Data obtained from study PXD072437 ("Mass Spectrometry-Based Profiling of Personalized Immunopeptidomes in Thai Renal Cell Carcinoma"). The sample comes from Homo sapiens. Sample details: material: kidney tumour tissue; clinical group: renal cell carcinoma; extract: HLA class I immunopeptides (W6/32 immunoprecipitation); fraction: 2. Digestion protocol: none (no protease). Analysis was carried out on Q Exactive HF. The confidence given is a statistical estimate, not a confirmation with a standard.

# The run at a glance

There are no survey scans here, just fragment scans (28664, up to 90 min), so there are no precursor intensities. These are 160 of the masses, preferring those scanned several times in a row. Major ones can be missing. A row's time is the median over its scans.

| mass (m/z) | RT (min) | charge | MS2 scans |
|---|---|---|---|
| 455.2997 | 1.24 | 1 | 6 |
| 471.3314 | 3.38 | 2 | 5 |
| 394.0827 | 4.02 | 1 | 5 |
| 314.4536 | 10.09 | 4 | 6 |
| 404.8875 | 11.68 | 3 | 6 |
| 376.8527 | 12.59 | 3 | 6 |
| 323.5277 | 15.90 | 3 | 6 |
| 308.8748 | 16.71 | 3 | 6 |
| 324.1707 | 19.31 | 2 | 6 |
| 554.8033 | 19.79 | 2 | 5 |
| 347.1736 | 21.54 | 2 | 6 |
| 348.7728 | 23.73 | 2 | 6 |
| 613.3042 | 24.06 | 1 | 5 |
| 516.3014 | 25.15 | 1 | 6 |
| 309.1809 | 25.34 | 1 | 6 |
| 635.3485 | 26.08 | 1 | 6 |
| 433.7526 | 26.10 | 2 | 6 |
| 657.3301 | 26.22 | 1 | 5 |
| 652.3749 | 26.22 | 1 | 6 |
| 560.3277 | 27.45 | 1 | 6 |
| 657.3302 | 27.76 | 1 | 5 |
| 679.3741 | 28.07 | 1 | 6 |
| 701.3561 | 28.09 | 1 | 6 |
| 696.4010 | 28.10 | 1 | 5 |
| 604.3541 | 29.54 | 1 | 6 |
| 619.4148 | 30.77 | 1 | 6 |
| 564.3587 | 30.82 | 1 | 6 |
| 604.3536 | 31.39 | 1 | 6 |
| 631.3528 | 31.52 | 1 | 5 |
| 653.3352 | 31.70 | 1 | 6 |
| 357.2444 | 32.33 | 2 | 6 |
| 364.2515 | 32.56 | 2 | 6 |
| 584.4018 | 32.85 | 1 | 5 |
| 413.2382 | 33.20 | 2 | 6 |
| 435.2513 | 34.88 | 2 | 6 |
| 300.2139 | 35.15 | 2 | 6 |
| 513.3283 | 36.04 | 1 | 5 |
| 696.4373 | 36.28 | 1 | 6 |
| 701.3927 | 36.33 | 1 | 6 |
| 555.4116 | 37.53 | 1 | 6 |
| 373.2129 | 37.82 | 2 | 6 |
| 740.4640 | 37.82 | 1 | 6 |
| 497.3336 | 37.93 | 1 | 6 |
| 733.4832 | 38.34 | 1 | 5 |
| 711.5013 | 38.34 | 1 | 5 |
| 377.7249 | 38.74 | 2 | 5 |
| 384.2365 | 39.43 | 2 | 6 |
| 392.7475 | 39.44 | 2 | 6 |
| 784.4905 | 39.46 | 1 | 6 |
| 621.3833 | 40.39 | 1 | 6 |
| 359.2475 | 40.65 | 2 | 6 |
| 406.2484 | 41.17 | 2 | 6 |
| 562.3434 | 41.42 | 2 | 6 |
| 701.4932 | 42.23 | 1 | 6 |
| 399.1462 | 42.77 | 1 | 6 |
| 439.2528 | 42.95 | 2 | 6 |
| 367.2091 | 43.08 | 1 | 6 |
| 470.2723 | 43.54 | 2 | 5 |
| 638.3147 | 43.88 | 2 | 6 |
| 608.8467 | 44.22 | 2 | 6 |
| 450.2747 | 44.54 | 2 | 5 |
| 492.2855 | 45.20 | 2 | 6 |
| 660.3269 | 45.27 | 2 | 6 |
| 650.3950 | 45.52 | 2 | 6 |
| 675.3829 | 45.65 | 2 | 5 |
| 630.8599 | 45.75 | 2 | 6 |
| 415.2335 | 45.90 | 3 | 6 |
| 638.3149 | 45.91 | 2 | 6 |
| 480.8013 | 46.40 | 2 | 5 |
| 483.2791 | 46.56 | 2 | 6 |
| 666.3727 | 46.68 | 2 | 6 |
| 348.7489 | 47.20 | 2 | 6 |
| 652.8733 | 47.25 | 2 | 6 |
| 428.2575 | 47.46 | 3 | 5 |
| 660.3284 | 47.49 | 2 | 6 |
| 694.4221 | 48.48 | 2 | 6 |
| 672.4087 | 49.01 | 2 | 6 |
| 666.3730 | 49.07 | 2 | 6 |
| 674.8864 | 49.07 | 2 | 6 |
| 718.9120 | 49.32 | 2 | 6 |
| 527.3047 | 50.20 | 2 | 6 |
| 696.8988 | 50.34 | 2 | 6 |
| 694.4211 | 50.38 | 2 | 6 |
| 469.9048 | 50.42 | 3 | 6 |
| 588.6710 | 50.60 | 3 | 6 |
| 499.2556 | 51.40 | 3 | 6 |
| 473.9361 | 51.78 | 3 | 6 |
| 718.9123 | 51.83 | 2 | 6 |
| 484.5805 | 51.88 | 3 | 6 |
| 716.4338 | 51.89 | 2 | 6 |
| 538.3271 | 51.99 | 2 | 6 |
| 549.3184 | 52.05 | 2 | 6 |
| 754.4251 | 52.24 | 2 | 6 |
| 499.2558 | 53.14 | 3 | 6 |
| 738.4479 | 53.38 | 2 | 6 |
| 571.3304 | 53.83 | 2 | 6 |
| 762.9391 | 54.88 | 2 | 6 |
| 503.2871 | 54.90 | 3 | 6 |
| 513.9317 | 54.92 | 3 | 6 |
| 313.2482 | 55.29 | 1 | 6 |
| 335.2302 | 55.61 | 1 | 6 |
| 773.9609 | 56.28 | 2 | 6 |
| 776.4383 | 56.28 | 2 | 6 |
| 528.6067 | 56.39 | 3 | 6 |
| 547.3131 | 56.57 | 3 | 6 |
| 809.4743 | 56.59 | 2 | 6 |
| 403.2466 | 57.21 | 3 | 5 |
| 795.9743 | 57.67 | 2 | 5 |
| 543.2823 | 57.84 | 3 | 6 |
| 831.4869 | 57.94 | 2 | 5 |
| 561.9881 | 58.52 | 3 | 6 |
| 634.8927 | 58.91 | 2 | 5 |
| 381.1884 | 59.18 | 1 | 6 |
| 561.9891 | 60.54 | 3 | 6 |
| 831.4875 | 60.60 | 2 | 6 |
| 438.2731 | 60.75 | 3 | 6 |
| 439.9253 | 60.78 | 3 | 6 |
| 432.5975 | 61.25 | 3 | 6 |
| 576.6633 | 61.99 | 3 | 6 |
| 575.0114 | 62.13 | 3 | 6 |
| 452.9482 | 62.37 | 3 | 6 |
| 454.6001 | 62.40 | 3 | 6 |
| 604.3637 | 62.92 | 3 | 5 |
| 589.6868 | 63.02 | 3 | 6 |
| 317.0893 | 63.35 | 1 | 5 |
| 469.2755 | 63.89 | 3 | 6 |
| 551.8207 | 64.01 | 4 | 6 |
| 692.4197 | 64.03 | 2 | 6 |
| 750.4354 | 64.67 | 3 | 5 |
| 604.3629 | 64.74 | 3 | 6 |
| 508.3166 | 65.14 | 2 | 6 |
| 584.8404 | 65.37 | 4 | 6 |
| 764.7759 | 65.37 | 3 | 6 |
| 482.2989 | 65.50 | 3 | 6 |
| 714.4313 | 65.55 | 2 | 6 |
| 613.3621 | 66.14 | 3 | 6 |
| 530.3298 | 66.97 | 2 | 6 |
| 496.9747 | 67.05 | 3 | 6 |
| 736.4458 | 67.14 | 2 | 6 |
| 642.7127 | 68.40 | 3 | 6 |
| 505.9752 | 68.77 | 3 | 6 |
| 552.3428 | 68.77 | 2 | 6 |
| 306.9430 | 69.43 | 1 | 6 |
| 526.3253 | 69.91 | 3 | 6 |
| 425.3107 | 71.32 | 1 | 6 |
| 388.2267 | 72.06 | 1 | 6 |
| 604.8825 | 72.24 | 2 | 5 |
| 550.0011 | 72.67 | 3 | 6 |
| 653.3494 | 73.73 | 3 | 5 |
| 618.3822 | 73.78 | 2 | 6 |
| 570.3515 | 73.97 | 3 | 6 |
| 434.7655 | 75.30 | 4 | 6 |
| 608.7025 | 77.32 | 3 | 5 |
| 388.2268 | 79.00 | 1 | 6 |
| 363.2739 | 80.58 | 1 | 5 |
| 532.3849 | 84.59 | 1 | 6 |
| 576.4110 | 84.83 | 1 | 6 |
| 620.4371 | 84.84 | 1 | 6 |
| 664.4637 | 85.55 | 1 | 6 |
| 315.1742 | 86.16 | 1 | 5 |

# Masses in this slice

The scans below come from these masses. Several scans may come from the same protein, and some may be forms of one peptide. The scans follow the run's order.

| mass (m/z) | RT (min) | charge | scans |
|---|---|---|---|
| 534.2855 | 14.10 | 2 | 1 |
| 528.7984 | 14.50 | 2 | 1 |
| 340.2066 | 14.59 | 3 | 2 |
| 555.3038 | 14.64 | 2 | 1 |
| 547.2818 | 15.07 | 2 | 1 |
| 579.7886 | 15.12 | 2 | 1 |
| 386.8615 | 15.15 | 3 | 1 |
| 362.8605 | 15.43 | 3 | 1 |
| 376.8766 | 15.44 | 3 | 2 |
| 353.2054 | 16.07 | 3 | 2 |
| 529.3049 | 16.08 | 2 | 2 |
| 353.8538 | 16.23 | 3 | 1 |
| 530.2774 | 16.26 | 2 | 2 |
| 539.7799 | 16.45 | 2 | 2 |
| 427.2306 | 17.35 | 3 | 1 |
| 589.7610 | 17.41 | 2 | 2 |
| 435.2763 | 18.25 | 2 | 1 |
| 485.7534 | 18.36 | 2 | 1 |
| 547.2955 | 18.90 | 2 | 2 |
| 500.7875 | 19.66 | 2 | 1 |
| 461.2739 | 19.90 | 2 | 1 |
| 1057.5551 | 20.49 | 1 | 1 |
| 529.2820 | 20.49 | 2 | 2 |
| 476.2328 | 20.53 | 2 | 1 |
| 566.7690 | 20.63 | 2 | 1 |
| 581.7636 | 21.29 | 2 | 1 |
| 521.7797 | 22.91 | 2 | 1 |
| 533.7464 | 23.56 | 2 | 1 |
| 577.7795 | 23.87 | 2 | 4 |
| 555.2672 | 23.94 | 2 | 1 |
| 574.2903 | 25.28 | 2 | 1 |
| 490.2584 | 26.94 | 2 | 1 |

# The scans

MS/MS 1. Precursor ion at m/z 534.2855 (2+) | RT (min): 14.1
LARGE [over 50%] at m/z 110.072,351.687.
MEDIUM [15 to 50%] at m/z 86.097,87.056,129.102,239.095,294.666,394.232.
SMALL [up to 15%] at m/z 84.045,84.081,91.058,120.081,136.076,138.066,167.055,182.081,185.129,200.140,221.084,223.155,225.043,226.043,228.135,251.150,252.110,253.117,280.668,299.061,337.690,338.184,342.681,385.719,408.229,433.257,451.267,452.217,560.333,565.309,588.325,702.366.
Fragment annotation: 86.097 is imm. L/I; 87.056 is imm. N; 110.072 is imm. H; 136.076 is imm. Y; 182.081 is y1; 185.129 is internal IA; 200.140 is internal NI-CO; 223.155 is a2; 228.135 is internal NI; 251.150 is b2; 252.110 is internal HN; 253.117 is y2; 294.666 is b5++; 338.184 is internal TVH; 342.681 is b6-H2O++; 351.687 is b6++; 408.229 is b7++; 433.257 is b4-H2O; 451.267 is b4; 560.333 is a5; 588.325 is b5; 702.366 is b6
Proposed peptides:
1. HLTVHNIAY, 99%
From: Queuine tRNA-ribosyltransferase catalytic subunit 1 (QTRT1, Q9BXR0)

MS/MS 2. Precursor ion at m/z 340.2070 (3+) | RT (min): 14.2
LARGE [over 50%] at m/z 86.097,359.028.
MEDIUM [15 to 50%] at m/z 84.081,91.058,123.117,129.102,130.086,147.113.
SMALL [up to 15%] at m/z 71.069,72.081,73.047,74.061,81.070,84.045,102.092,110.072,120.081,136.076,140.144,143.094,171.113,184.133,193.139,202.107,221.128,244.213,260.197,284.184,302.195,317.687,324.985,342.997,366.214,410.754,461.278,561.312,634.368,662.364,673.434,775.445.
Fragment annotation: 74.061 is y1++; 84.081 is imm. K-NH3; 86.097 is imm. L/I; 120.081 is imm. F; 129.102 is y1-H2O; 130.086 is y1-NH3; 147.113 is y1; 171.113 is a2; 260.197 is y2; 410.754 is y7++; 461.278 is y8++; 673.434 is y6
Proposed peptides:
1. PTFGRSILK, 99%
From: Tight junction protein 2 (TJP2, Q9UDY2)

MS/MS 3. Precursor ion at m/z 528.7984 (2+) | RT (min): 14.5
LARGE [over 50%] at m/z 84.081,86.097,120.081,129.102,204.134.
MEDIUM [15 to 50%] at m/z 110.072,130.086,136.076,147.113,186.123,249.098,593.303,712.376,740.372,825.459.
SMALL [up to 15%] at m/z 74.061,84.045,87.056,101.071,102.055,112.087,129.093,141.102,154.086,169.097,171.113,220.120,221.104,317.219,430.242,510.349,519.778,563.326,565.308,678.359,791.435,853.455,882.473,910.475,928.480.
Fragment annotation: 84.081 is imm. K-NH3; 86.097 is imm. L/I; 112.087 is imm. R-NH3; 120.081 is imm. F; 129.102 is y1-H2O; 130.086 is y1-NH3; 136.076 is imm. Y; 147.113 is y1; 171.113 is internal LG; 186.123 is y2-H2O; 204.134 is y2; 317.219 is y3; 430.242 is b4; 565.308 is a5; 593.303 is b5; 712.376 is a6; 740.372 is b6; 825.459 is a7; 853.455 is b7; 882.473 is y8-H2O; 910.475 is b8
Proposed peptides:
1. RVSSYFLGK, 90%
From: Broad substrate specificity ATP-binding cassette transporter ABCG2 (ABCG2, Q9UNQ0)

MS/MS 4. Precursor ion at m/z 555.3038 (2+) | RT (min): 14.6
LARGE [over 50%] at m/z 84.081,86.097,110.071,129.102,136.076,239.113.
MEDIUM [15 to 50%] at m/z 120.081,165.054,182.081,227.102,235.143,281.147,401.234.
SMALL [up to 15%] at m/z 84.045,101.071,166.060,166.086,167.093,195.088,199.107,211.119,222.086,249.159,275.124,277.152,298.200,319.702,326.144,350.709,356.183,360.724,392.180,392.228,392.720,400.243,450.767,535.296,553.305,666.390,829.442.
Fragment annotation: 84.081 is imm. K-NH3; 86.097 is imm. L/I; 110.071 is imm. H; 136.076 is imm. Y; 182.081 is y1; 211.119 is a2; 239.113 is b2; 277.152 is b5++; 281.147 is y2; 326.144 is b3; 535.296 is b5-H2O; 553.305 is b5; 666.390 is b6; 829.442 is b7
Proposed peptides:
1. THSKVLYVY, 99%
From: U3 small nucleolar RNA-associated protein 18 homolog (UTP18, Q9Y5J1)

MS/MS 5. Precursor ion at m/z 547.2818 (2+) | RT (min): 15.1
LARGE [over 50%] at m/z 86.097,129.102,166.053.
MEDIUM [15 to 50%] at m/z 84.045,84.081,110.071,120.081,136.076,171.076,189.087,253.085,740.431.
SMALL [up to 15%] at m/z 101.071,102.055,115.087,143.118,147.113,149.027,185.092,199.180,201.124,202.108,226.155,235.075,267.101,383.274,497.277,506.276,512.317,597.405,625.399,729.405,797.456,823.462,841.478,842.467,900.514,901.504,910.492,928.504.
Fragment annotation: 84.045 is imm. E-H2O; 86.097 is imm. L/I; 102.055 is imm. E; 166.053 is y1; 189.087 is y2-CH4SO; 199.180 is a2; 235.075 is y2-H2O; 253.085 is y2; 383.274 is b3; 512.317 is b4; 597.405 is a5; 625.399 is b5; 740.431 is b6; 823.462 is b7-H2O; 841.478 is b7; 900.514 is a8; 910.492 is b8-H2O; 928.504 is b8
Proposed peptides:
1. ILRELDTSM[+15.9949], 99%
From: SERTA domain-containing protein 3 (SERTAD3, Q9UJW9)

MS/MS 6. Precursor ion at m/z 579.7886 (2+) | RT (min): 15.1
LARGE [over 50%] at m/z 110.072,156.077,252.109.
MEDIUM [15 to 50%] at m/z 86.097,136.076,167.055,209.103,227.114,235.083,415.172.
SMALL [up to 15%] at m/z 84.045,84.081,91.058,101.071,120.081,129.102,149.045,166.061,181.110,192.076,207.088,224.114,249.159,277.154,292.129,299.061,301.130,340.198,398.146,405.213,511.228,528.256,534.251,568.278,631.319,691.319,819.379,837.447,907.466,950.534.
Fragment annotation: 84.045 is imm. Q-NH3; 86.097 is imm. L/I; 101.071 is imm. Q; 110.072 is imm. H; 136.076 is imm. Y; 156.077 is y1; 209.103 is y2-H2O; 224.114 is a2; 227.114 is y2; 235.083 is b2-NH3; 249.159 is internal YL-CO; 252.109 is b2; 277.154 is internal YL; 292.129 is internal YQ; 301.130 is internal HY; 340.198 is y3; 398.146 is b3-NH3; 405.213 is internal LYQ; 415.172 is b3; 511.228 is b4-NH3; 528.256 is b4; 568.278 is internal YLYQ; 631.319 is y5; 691.319 is b5; 819.379 is b6; 907.466 is y7
Proposed peptides:
1. NHYLYQIAH, 99%
From: Splicing factor 3B subunit 3 (SF3B3, Q15393)

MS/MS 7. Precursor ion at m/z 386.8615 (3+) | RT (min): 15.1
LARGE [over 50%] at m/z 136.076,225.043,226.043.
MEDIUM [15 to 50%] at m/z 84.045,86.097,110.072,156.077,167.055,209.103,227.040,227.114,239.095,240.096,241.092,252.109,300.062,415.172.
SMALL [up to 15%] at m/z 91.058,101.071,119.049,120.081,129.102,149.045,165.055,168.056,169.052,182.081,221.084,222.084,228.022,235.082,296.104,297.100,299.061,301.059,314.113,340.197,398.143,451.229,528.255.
Same neutral mass as scan 6, in a different charge state and at about the same time. The peaks in common include scan 6's b2, b3, b4, y1, y2 and y3.
Fragment annotation: 84.045 is imm. Q-NH3; 86.097 is imm. L/I; 101.071 is imm. Q; 110.072 is imm. H; 136.076 is imm. Y; 156.077 is y1; 209.103 is y2-H2O; 227.114 is y2; 235.082 is b2-NH3; 252.109 is b2; 340.197 is y3; 398.143 is b3-NH3; 415.172 is b3; 451.229 is y4-NH3; 528.255 is b4
Proposed peptides:
1. NHYLYQIAH, 99%
From: Splicing factor 3B subunit 3 (SF3B3, Q15393)

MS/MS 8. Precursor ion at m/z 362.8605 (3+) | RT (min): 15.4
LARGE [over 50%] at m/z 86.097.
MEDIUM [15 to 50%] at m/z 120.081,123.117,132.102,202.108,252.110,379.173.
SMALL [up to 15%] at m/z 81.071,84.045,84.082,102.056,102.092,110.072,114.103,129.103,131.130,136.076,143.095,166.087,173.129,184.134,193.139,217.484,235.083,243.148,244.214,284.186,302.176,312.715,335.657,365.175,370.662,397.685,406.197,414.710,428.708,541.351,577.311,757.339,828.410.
Fragment annotation: 86.097 is imm. L/I; 110.072 is imm. H; 120.081 is imm. F; 132.102 is y1; 235.083 is b2-NH3; 252.110 is b2; 335.657 is b5++; 370.662 is b6-NH3++; 379.173 is b6++; 428.708 is b7++; 757.339 is b6
Proposed peptides:
1. NHFDRSVVL, 98%
From: Transmembrane protein 131-like (TMEM131L, A2VDJ0)

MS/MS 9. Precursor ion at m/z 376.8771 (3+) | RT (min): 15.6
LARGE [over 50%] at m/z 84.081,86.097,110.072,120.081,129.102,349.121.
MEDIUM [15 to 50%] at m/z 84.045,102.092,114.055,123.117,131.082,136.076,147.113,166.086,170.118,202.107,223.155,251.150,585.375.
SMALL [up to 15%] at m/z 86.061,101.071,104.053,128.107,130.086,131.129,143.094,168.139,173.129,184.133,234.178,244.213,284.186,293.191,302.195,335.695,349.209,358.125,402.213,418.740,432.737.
Fragment annotation: 84.045 is imm. E-H2O; 86.097 is imm. L/I; 101.071 is imm. Q; 110.072 is imm. H; 120.081 is imm. F; 166.086 is y1; 223.155 is a2; 251.150 is b2; 432.737 is b7++
Proposed peptides:
1. HLIERSQVF, 90%
From: Adenosine deaminase 2 (ADA2, Q9NZK5)

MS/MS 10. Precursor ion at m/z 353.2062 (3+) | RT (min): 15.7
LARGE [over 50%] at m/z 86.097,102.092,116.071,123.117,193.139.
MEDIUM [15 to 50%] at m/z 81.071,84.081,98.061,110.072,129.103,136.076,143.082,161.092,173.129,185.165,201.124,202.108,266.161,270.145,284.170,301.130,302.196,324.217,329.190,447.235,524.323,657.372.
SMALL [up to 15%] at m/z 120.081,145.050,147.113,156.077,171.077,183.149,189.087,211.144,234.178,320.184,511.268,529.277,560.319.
Fragment annotation: 84.081 is imm. K-NH3; 86.097 is imm. L/I; 110.072 is imm. H; 129.103 is y1-H2O; 136.076 is imm. Y; 147.113 is y1; 161.092 is a2; 171.077 is b2-H2O; 189.087 is b2; 266.161 is y2-H2O; 270.145 is b3-H2O; 284.170 is y2; 329.190 is y5++; 447.235 is y3; 511.268 is internal PLYH; 560.319 is y4; 657.372 is y5
Proposed peptides:
1. STVLPLYHK, 99%
From: Sphingosine 1-phosphate receptor 1 (S1PR1, P21453)

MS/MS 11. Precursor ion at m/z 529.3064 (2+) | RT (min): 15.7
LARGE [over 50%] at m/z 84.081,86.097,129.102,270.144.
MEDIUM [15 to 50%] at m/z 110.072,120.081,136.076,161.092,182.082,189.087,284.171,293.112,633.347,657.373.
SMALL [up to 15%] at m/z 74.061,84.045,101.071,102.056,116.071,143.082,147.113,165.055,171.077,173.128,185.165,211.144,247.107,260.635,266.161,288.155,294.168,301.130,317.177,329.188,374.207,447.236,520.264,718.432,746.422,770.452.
Same neutral mass as scan 10, at another charge and at about the same time. Shared peaks include scan 10's b2, y1, y2, y3, y5 and y5++.
Fragment annotation: 74.061 is imm. T; 84.081 is imm. K-NH3; 86.097 is imm. L/I; 110.072 is imm. H; 129.102 is y1-H2O; 136.076 is imm. Y; 147.113 is y1; 161.092 is a2; 171.077 is b2-H2O; 189.087 is b2; 211.144 is internal LP; 266.161 is y2-H2O; 270.144 is b3-H2O; 284.171 is y2; 288.155 is b3; 301.130 is internal YH; 329.188 is y5++; 374.207 is internal PLY; 447.236 is y3; 657.373 is y5; 770.452 is y6
Proposed peptides:
1. STVLPLYHK, 99%
From: Sphingosine 1-phosphate receptor 1 (S1PR1, P21453)

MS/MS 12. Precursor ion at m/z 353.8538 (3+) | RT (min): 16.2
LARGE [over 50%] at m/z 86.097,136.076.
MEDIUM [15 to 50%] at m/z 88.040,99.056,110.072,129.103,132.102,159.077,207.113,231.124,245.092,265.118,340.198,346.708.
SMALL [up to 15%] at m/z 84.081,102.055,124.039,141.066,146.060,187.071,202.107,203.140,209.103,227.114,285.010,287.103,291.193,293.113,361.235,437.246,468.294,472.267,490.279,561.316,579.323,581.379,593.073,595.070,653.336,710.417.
Fragment annotation: 84.081 is imm. K-NH3; 86.097 is imm. L/I; 88.040 is a1; 102.055 is imm. E; 110.072 is imm. H; 132.102 is y1; 136.076 is imm. Y; 159.077 is a2; 187.071 is b2; 203.140 is y2; 209.103 is internal HA; 265.118 is internal YE-CO; 291.193 is y5++; 293.113 is internal YE; 340.198 is y3; 346.708 is y6-H2O++; 437.246 is y7++; 468.294 is y4; 581.379 is y5; 710.417 is y6
Proposed peptides:
1. DAYELKHAL, 99%
From: Annexin A5 (ANXA5, P08758)

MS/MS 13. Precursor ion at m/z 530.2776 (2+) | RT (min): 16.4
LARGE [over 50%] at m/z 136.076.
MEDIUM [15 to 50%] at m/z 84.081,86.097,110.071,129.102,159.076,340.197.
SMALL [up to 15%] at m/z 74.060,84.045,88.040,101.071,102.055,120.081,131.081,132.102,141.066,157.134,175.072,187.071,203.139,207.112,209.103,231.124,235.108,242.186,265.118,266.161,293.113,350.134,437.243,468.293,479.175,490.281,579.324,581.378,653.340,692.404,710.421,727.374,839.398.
Same neutral mass as scan 12, in a different charge state and at about the same time. Shared peaks include scan 12's b2, y1, y2, y3, y4, y5, y6 and y7++.
Fragment annotation: 84.045 is imm. E-H2O; 84.081 is imm. K-NH3; 86.097 is imm. L/I; 88.040 is a1; 102.055 is imm. E; 110.071 is imm. H; 132.102 is y1; 136.076 is imm. Y; 159.076 is a2; 187.071 is b2; 203.139 is y2; 207.112 is internal AY-CO; 209.103 is internal HA; 235.108 is internal AY; 242.186 is internal LK; 265.118 is internal YE-CO; 266.161 is internal KH; 293.113 is internal YE; 340.197 is y3; 350.134 is b3; 437.243 is y7++; 468.293 is y4; 479.175 is b4; 581.378 is y5; 692.404 is y6-H2O; 710.421 is y6; 839.398 is b7-H2O
Proposed peptides:
1. DAYELKHAL, 99%
From: Annexin A5 (ANXA5, P08758)

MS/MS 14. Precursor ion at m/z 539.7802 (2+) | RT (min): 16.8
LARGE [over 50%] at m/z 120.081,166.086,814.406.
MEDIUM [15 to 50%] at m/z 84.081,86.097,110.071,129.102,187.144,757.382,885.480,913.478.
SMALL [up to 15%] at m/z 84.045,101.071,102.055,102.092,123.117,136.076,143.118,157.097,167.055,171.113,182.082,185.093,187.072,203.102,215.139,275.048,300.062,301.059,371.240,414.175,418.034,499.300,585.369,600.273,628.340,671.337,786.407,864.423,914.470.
Fragment annotation: 84.045 is imm. E-H2O; 86.097 is imm. L/I; 101.071 is imm. Q; 102.055 is imm. E; 120.081 is imm. F; 129.102 is internal GV-CO; 157.097 is internal GV; 166.086 is y1; 187.072 is internal EG; 187.144 is a2; 215.139 is b2; 371.240 is b3; 499.300 is b4; 628.340 is b5; 757.382 is b6; 786.407 is a7; 814.406 is b7; 864.423 is y7; 885.480 is a8; 913.478 is b8
Proposed peptides:
1. TIRQEEGVF, 99%
From: Mitochondrial outer membrane protein SLC25A46 (SLC25A46, Q96AG3)

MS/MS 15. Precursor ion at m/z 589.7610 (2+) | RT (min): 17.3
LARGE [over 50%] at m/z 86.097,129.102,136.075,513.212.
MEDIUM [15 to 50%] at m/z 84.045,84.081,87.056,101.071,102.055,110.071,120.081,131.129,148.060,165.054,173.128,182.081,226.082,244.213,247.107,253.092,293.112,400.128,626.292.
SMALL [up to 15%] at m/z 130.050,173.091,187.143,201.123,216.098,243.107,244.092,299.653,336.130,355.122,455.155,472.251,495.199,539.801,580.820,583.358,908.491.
Fragment annotation: 84.045 is imm. E-H2O; 86.097 is imm. L/I; 87.056 is imm. N; 101.071 is imm. Q; 102.055 is imm. E; 110.071 is imm. H; 136.075 is imm. Y; 182.081 is y1; 216.098 is internal NE-CO; 226.082 is internal NE-H2O; 243.107 is internal QN; 244.092 is internal NE; 253.092 is b2; 293.112 is y2-H2O; 336.130 is b3-CH4SO; 400.128 is b3; 495.199 is b4-H2O; 513.212 is b4; 626.292 is b5
Proposed peptides:
1. DHM[+15.9949]IIQNEY, 80%
2. DHM[+15.9949]LIQNEY, 20%
The sequence fits with Ile and with Leu.
From: Wee1-like protein kinase 2 (WEE2, P0C1S8) (or a close relative)

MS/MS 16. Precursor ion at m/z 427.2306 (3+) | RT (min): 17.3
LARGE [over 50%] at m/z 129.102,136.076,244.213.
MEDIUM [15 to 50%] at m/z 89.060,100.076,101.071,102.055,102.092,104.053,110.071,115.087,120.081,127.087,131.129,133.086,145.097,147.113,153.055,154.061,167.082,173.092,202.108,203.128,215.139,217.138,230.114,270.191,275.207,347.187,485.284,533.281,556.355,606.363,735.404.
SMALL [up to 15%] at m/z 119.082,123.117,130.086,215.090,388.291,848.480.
Fragment annotation: 101.071 is imm. Q; 102.055 is imm. E; 104.053 is imm. M; 129.102 is y1-H2O; 130.086 is y1-NH3; 145.097 is a2; 147.113 is y1; 173.092 is b2; 275.207 is y2; 388.291 is y3; 606.363 is y5; 735.404 is y6
Proposed peptides:
1. ATQMLESMIKK, 99%
From: Pyruvate kinase PKM (PKM, P14618)

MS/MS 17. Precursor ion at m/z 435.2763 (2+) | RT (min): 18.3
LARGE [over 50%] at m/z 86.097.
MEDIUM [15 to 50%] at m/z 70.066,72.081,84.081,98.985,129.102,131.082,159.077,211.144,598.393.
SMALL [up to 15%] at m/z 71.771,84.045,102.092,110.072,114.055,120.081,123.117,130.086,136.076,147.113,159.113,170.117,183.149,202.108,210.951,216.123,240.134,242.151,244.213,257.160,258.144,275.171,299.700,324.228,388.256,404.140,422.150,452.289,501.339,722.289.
Fragment annotation: 70.066 is imm. P; 84.045 is imm. Q-NH3; 84.081 is imm. K-NH3; 86.097 is imm. L/I; 129.102 is y1-H2O; 130.086 is y1-NH3; 131.082 is a2; 147.113 is y1; 159.077 is b2; 183.149 is internal LP-CO; 211.144 is internal LP; 242.151 is internal IQ; 257.160 is y2-H2O; 258.144 is y2-NH3; 275.171 is y2; 299.700 is y5++; 324.228 is internal LPI; 388.256 is y3; 452.289 is internal PIIQ; 501.339 is y4; 598.393 is y5
Proposed peptides:
1. SALPIIQK, 99%
From: Perilipin-2 (PLIN2, Q99541)

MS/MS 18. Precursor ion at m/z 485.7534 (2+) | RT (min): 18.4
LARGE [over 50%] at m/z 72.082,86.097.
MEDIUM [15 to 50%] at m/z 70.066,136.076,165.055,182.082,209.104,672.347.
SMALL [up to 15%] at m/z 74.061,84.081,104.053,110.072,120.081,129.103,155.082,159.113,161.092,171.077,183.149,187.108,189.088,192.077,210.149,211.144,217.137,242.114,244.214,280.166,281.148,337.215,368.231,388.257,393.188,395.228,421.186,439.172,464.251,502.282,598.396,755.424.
Fragment annotation: 70.066 is imm. P; 72.082 is imm. V; 86.097 is imm. L/I; 110.072 is imm. H; 136.076 is imm. Y; 159.113 is internal SV-CO; 182.082 is y1; 183.149 is internal PL-CO; 187.108 is internal SV; 209.104 is b2; 211.144 is internal PL; 281.148 is y2; 393.188 is b4; 395.228 is internal PSPL; 672.347 is b7-H2O
Proposed peptides:
1. AHPSPLSVY, 99%
From: Uracil-DNA glycosylase (UNG, P13051)

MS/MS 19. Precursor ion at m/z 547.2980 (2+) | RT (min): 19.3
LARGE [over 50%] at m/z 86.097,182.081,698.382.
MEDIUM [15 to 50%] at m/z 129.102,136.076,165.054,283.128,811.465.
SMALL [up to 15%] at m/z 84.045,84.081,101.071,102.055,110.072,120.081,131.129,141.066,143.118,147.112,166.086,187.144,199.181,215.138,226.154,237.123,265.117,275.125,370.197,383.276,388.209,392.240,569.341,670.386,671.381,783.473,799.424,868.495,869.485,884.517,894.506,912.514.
Fragment annotation: 84.045 is imm. E-H2O; 86.097 is imm. L/I; 102.055 is imm. E; 136.076 is imm. Y; 182.081 is y1; 187.144 is internal LT-CO; 199.181 is a2; 215.138 is internal LT; 265.117 is y2-H2O; 283.128 is y2; 383.276 is b3; 569.341 is b5; 670.386 is a6; 698.382 is b6; 783.473 is a7; 811.465 is b7; 884.517 is a8; 894.506 is b8-H2O; 912.514 is b8
Proposed peptides:
1. ILRGEELTY, 99%
From: Histone-lysine N-methyltransferase 2B (KMT2B, Q9UMN6)

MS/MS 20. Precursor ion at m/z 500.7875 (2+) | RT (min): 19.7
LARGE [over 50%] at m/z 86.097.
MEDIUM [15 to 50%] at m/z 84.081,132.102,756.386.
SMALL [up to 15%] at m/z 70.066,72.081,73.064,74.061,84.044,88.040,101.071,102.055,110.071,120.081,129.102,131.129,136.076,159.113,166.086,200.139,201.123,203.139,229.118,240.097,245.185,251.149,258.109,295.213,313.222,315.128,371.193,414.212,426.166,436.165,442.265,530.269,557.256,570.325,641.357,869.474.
Fragment annotation: 84.044 is imm. E-H2O; 84.081 is imm. K-NH3; 86.097 is imm. L/I; 88.040 is imm. D; 101.071 is imm. Q; 102.055 is imm. E; 132.102 is y1; 200.139 is b2; 201.123 is internal DL-CO; 229.118 is internal DL; 240.097 is internal EQ-H2O; 245.185 is y2; 258.109 is internal EQ; 295.213 is b3-H2O; 313.222 is b3; 315.128 is internal QAD; 371.193 is internal IEQ; 442.265 is b4; 570.325 is b5; 641.357 is b6; 756.386 is b7; 869.474 is b8
Proposed peptides:
1. KAIEQADLL, 99%
From: AP-1 complex subunit sigma-1A (AP1S1, P61966) (or a close relative)

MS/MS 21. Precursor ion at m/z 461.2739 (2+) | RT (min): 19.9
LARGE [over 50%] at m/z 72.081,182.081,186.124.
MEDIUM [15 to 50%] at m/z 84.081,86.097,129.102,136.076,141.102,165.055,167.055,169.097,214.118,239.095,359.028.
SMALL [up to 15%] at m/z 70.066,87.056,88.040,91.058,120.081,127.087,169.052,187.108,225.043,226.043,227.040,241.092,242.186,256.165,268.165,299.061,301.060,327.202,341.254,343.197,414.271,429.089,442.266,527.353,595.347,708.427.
Fragment annotation: 72.081 is imm. V; 84.081 is imm. K-NH3; 86.097 is imm. L/I; 87.056 is a1; 136.076 is imm. Y; 169.097 is internal VS-H2O; 182.081 is y1; 186.124 is a2; 187.108 is internal VS; 214.118 is b2; 242.186 is internal IK; 327.202 is b3; 341.254 is internal VIK; 414.271 is internal KVSV; 595.347 is y5; 708.427 is y6
Proposed peptides:
1. NVIKVSVY, 85%
2. anything else, 15%
From: COP9 signalosome complex subunit 1 (GPS1, Q13098)

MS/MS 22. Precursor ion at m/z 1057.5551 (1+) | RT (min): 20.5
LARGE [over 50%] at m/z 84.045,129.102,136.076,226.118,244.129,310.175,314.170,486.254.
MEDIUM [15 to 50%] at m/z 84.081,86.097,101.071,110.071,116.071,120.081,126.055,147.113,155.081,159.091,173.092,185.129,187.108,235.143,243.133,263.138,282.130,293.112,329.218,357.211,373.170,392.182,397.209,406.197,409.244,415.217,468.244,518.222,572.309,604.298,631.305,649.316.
Fragment annotation: 84.045 is imm. E-H2O; 84.081 is imm. K-NH3; 86.097 is imm. L/I; 129.102 is y1-H2O; 136.076 is imm. Y; 147.113 is y1; 173.092 is b2; 185.129 is internal AL; 235.143 is internal YV-CO; 243.133 is internal LE; 244.129 is b3; 263.138 is internal YV; 293.112 is internal EY; 310.175 is y2; 314.170 is internal ALE; 329.218 is a4; 357.211 is b4; 392.182 is internal EYV; 406.197 is internal LEY; 409.244 is y3; 415.217 is internal TALE; 468.244 is b5-H2O; 486.254 is b5; 572.309 is y4; 631.305 is b6-H2O; 649.316 is b6
Proposed peptides:
1. ATALEYVYK, 99%
From: Biogenesis of lysosome-related organelles complex 1 subunit 1 (BLOC1S1, P78537)

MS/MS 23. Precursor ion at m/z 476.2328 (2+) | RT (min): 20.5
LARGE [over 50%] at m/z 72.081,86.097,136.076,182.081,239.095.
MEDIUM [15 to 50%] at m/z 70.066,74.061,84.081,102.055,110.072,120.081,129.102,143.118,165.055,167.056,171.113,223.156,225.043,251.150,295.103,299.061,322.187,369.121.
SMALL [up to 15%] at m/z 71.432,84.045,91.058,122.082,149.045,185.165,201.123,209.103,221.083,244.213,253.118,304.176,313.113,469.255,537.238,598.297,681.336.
Fragment annotation: 74.061 is imm. T; 84.045 is imm. E-H2O; 86.097 is imm. L/I; 102.055 is imm. E; 110.072 is imm. H; 120.081 is imm. F; 136.076 is imm. Y; 182.081 is y1; 223.156 is a2; 251.150 is b2; 253.118 is y2; 304.176 is b3-H2O; 322.187 is b3; 469.255 is b4; 598.297 is b5; 681.336 is b6-H2O
Proposed peptides:
1. HIAFETAY, 98%
From: Zinc finger SWIM domain-containing protein 6 (ZSWIM6, Q9HCJ5)

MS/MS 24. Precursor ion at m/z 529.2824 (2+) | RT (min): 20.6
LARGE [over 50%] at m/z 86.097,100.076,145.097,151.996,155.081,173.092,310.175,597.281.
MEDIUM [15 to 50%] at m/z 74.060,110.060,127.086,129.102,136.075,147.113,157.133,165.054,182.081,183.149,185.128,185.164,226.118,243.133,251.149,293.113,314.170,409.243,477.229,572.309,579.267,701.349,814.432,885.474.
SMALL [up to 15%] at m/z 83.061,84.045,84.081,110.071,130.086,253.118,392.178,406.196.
Same neutral mass as scan 22, in a different charge state and at about the same time. Shared peaks include that scan's b2, y1, y2, y3 and y4.
Fragment annotation: 74.060 is imm. T; 84.045 is imm. E-H2O; 84.081 is imm. K-NH3; 86.097 is imm. L/I; 129.102 is y1-H2O; 130.086 is y1-NH3; 136.075 is imm. Y; 145.097 is a2; 147.113 is y1; 155.081 is b2-H2O; 157.133 is internal AL-CO; 173.092 is b2; 185.128 is internal AL; 226.118 is b3-H2O; 243.133 is internal LE; 293.113 is internal EY; 310.175 is y2; 314.170 is internal ALE; 392.178 is internal EYV; 406.196 is internal LEY; 409.243 is y3; 572.309 is y4; 701.349 is y5; 814.432 is y6; 885.474 is y7
Proposed peptides:
1. ATALEYVYK, 99%
From: Biogenesis of lysosome-related organelles complex 1 subunit 1 (BLOC1S1, P78537)

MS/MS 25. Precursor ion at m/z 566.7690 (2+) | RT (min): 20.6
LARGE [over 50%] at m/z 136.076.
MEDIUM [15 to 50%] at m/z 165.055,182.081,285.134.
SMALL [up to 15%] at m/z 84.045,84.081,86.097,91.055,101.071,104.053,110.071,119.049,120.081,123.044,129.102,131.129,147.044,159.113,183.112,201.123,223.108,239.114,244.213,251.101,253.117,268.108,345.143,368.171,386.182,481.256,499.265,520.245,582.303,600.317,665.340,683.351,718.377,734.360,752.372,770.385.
Fragment annotation: 86.097 is imm. L/I; 110.071 is imm. H; 120.081 is imm. F; 136.076 is imm. Y; 182.081 is y1; 223.108 is internal SY-CO; 239.114 is internal HT; 251.101 is internal SY; 285.134 is b2; 345.143 is y2; 368.171 is b3-H2O; 386.182 is b3; 481.256 is b4-H2O; 499.265 is b4; 582.303 is b5-H2O; 600.317 is b5; 683.351 is b6-H2O; 770.385 is b7-H2O
Proposed peptides:
1. FHTITTSYY, 99%
From: Ras-related protein Rab-10 (RAB10, P61026)

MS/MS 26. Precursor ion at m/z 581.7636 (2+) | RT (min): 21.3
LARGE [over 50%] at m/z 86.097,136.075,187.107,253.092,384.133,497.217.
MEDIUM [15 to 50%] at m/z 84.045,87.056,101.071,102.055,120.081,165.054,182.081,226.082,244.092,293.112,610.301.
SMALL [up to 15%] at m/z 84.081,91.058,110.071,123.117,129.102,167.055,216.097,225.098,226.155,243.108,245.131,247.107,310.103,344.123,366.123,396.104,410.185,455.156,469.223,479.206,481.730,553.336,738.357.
Fragment annotation: 84.045 is imm. E-H2O; 86.097 is imm. L/I; 87.056 is imm. N; 101.071 is imm. Q; 102.055 is imm. E; 110.071 is imm. H; 136.075 is imm. Y; 182.081 is y1; 216.097 is internal NE-CO; 225.098 is a2; 226.082 is internal NE-H2O; 243.108 is internal QN; 244.092 is internal NE; 245.131 is internal MI; 253.092 is b2; 293.112 is y2-H2O; 366.123 is b3-H2O; 384.133 is b3; 469.223 is a4; 479.206 is b4-H2O; 497.217 is b4; 610.301 is b5; 738.357 is b6
Proposed peptides:
1. DHMIIQNEY, 80%
2. DHMLIQNEY, 20%
The sequence fits with Ile and with Leu.
From: Wee1-like protein kinase 2 (WEE2, P0C1S8) (or a close relative)

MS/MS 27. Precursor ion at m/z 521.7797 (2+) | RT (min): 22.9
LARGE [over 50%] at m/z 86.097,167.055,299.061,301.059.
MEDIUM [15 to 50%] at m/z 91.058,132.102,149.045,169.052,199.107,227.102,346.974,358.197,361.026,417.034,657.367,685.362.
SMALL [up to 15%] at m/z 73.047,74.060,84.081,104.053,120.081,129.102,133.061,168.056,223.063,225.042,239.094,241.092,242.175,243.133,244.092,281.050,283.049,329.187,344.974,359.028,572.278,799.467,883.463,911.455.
Fragment annotation: 74.060 is imm. T; 86.097 is imm. L/I; 132.102 is y1; 243.133 is y2-H2O; 244.092 is b2; 358.197 is y3; 572.278 is b5; 657.367 is a6; 685.362 is b6; 799.467 is y7; 883.463 is a8; 911.455 is b8
Proposed peptides:
1. DQARTLPEL, 75%
2. anything else, 25%
From: KN motif and ankyrin repeat domain-containing protein 3 (KANK3, Q6NY19), if the peptide is right

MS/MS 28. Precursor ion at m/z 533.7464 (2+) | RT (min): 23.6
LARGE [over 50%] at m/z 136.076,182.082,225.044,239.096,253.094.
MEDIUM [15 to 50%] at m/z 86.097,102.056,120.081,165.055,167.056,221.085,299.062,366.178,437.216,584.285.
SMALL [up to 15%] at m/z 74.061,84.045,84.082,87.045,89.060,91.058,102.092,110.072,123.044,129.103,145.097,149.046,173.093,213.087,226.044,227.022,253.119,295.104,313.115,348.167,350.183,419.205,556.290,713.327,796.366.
Against scan 23, this peptide measures about 115.03 Da heavier. Recurring here: that scan's y1 and y2. Moved by the same mass: that scan's b2 to 366.178 (b3 here), b3 to 437.216 (b4 here), b4 to 584.285 (b5 here), b5 to 713.327 (b6 here).
Fragment annotation: 74.061 is imm. T; 84.045 is imm. E-H2O; 86.097 is imm. L/I; 102.056 is imm. E; 110.072 is imm. H; 120.081 is imm. F; 136.076 is imm. Y; 145.097 is internal TA-CO; 173.093 is internal TA; 182.082 is y1; 253.094 is b2; 253.119 is y2; 348.167 is b3-H2O; 366.178 is b3; 419.205 is b4-H2O; 437.216 is b4; 556.290 is a5; 584.285 is b5; 713.327 is b6; 796.366 is b7-H2O
Proposed peptides:
1. DHIAFETAY, 99%
From: Zinc finger SWIM domain-containing protein 6 (ZSWIM6, Q9HCJ5)

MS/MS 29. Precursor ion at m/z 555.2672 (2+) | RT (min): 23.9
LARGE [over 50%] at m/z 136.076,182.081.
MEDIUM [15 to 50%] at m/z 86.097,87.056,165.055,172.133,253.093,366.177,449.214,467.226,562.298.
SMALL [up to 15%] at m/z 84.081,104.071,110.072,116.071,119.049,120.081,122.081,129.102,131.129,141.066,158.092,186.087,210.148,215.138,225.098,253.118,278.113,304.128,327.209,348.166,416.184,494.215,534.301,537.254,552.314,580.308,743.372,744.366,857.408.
Fragment annotation: 86.097 is imm. L/I; 87.056 is imm. N; 110.072 is imm. H; 136.076 is imm. Y; 158.092 is internal NA-CO; 182.081 is y1; 186.087 is internal NA; 215.138 is internal LT; 225.098 is a2; 253.093 is b2; 253.118 is y2; 278.113 is internal YN; 348.166 is b3-H2O; 366.177 is b3; 449.214 is b4-H2O; 467.226 is b4; 552.314 is a5; 562.298 is b5-H2O; 580.308 is b5; 743.372 is b6; 857.408 is b7
Proposed peptides:
1. DHLTIYNAY, 99%
From: ATP-dependent RNA helicase DHX29 (DHX29, Q7Z478)

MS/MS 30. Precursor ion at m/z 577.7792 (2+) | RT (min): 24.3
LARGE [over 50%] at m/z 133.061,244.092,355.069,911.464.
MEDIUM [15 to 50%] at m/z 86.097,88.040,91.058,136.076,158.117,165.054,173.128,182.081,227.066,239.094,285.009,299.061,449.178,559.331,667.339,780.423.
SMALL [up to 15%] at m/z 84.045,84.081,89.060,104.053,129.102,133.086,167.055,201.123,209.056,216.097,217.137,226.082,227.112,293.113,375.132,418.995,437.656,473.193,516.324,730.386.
Fragment annotation: 84.045 is imm. E-H2O; 86.097 is imm. L/I; 88.040 is a1; 104.053 is imm. M; 136.076 is imm. Y; 173.128 is internal IS-CO; 182.081 is y1; 201.123 is internal IS; 216.097 is a2; 226.082 is b2-H2O; 227.066 is b2-NH3; 244.092 is b2; 293.113 is y2-H2O; 375.132 is b3; 667.339 is y5; 780.423 is y6; 911.464 is y7
Proposed peptides:
1. DQMISRIEY, 99%
From: Casein kinase I isoform delta (CSNK1D, P48730) (or a close relative)

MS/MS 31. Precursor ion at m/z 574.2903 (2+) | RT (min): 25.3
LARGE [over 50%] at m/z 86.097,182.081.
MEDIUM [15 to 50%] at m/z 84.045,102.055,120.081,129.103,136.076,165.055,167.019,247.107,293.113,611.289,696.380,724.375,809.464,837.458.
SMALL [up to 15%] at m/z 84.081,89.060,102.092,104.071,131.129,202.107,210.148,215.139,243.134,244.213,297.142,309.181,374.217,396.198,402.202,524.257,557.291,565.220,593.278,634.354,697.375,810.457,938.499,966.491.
Fragment annotation: 84.045 is a1; 86.097 is imm. L/I; 102.055 is imm. E; 136.076 is imm. Y; 182.081 is y1; 215.139 is internal IE-CO; 243.134 is internal IE; 293.113 is y2-H2O; 297.142 is b5-H2O++; 396.198 is b3; 524.257 is b4; 593.278 is b5-H2O; 611.289 is b5; 696.380 is a6; 724.375 is b6; 809.464 is a7; 837.458 is b7; 938.499 is a8; 966.491 is b8
Proposed peptides:
1. [-17.0265]-QQRQSLIEY, 99%
From: IQ calmodulin-binding motif-containing protein 1 (IQCB1, Q15051)

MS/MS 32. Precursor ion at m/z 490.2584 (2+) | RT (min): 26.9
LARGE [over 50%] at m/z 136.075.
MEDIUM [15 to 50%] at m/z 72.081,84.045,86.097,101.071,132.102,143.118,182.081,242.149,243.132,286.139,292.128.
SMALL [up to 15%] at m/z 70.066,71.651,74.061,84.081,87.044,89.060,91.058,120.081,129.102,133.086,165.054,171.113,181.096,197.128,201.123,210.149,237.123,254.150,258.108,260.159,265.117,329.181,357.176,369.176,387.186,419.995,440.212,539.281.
Fragment annotation: 72.081 is imm. V; 74.061 is imm. T; 84.045 is imm. Q-NH3; 86.097 is imm. L/I; 101.071 is imm. Q; 132.102 is y1; 136.075 is imm. Y; 143.118 is a2; 171.113 is b2; 201.123 is internal VT; 237.123 is internal TY-CO; 242.149 is y2-H2O; 243.132 is y2-NH3; 258.108 is internal ADA; 260.159 is y2; 265.117 is internal TY; 286.139 is b3; 292.128 is internal YQ; 329.181 is a4; 357.176 is b4; 387.186 is internal DAVT; 539.281 is b6-H2O
Proposed peptides:
1. VADAVTYQL, 99%
From: Proteasome subunit beta type-6 (PSMB6, P28072)

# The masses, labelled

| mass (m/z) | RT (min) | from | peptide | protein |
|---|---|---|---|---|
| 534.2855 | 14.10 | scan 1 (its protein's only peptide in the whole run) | HLTVHNIAY | QTRT1 (rests on one peptide) |
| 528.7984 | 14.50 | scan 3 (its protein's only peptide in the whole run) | RVSSYFLGK | ABCG2 (rests on one peptide) |
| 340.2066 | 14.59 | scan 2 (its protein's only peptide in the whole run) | PTFGRSILK | TJP2 (rests on one peptide) |
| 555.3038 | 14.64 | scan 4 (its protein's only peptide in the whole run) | THSKVLYVY | UTP18 (rests on one peptide) |
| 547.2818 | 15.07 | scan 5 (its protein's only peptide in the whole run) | ILRELDTSM[+15.9949] | SERTAD3 (rests on one peptide) |
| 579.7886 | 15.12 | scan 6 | NHYLYQIAH | SF3B3 |
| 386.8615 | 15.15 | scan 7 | NHYLYQIAH | SF3B3 |
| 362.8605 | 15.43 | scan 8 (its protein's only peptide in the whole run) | NHFDRSVVL | TMEM131L (rests on one peptide) |
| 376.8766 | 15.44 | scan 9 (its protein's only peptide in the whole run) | HLIERSQVF | ADA2 (rests on one peptide) |
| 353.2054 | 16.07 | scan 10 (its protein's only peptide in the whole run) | STVLPLYHK | S1PR1 (rests on one peptide) |
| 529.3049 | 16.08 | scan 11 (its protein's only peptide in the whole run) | STVLPLYHK | S1PR1 (rests on one peptide) |
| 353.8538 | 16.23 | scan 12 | DAYELKHAL | ANXA5 |
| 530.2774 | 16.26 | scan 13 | DAYELKHAL | ANXA5 |
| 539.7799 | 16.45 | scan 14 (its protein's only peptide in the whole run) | TIRQEEGVF | SLC25A46 (rests on one peptide) |
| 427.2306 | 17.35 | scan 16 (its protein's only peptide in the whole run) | ATQMLESMIKK | PKM (rests on one peptide) |
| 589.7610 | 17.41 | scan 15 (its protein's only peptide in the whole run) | DHM[+15.9949]IIQNEY (I or L uncertain) | WEE2 (or a close relative) (rests on one peptide) |
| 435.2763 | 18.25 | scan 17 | SALPIIQK | PLIN2 |
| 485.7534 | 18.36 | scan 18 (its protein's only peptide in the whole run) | AHPSPLSVY | UNG (rests on one peptide) |
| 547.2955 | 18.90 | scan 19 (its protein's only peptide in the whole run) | ILRGEELTY | KMT2B (rests on one peptide) |
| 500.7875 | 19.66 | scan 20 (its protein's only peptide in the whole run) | KAIEQADLL | AP1S1 (or a close relative) (rests on one peptide) |
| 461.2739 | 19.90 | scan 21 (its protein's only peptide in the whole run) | NVIKVSVY | GPS1 (rests on one peptide) |
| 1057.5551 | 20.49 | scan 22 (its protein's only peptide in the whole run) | ATALEYVYK | BLOC1S1 (rests on one peptide) |
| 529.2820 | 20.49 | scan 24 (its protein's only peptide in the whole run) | ATALEYVYK | BLOC1S1 (rests on one peptide) |
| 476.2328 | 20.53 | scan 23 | HIAFETAY | ZSWIM6 |
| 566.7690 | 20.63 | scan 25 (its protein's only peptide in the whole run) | FHTITTSYY | RAB10 (rests on one peptide) |
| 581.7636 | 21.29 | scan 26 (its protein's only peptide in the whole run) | DHMIIQNEY (I or L uncertain) | WEE2 (or a close relative) (rests on one peptide) |
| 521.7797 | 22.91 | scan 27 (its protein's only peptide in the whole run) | DQARTLPEL (uncertain) | KANK3, if the peptide is right (rests on one peptide) |
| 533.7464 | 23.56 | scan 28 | DHIAFETAY | ZSWIM6 |
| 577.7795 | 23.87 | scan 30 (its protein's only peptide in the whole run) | DQMISRIEY | CSNK1D (or a close relative) (rests on one peptide) |
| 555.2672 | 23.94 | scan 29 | DHLTIYNAY | DHX29 |
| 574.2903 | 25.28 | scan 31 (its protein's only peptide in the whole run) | [-17.0265]-QQRQSLIEY | IQCB1 (rests on one peptide) |
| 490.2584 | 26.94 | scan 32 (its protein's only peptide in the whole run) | VADAVTYQL | PSMB6 (rests on one peptide) |

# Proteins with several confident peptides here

- Scans 23 and 28: 2 peptides of Zinc finger SWIM domain-containing protein 6 (ZSWIM6, Q9HCJ5). These scans cover residues 1006-1014 of its 1215 residues.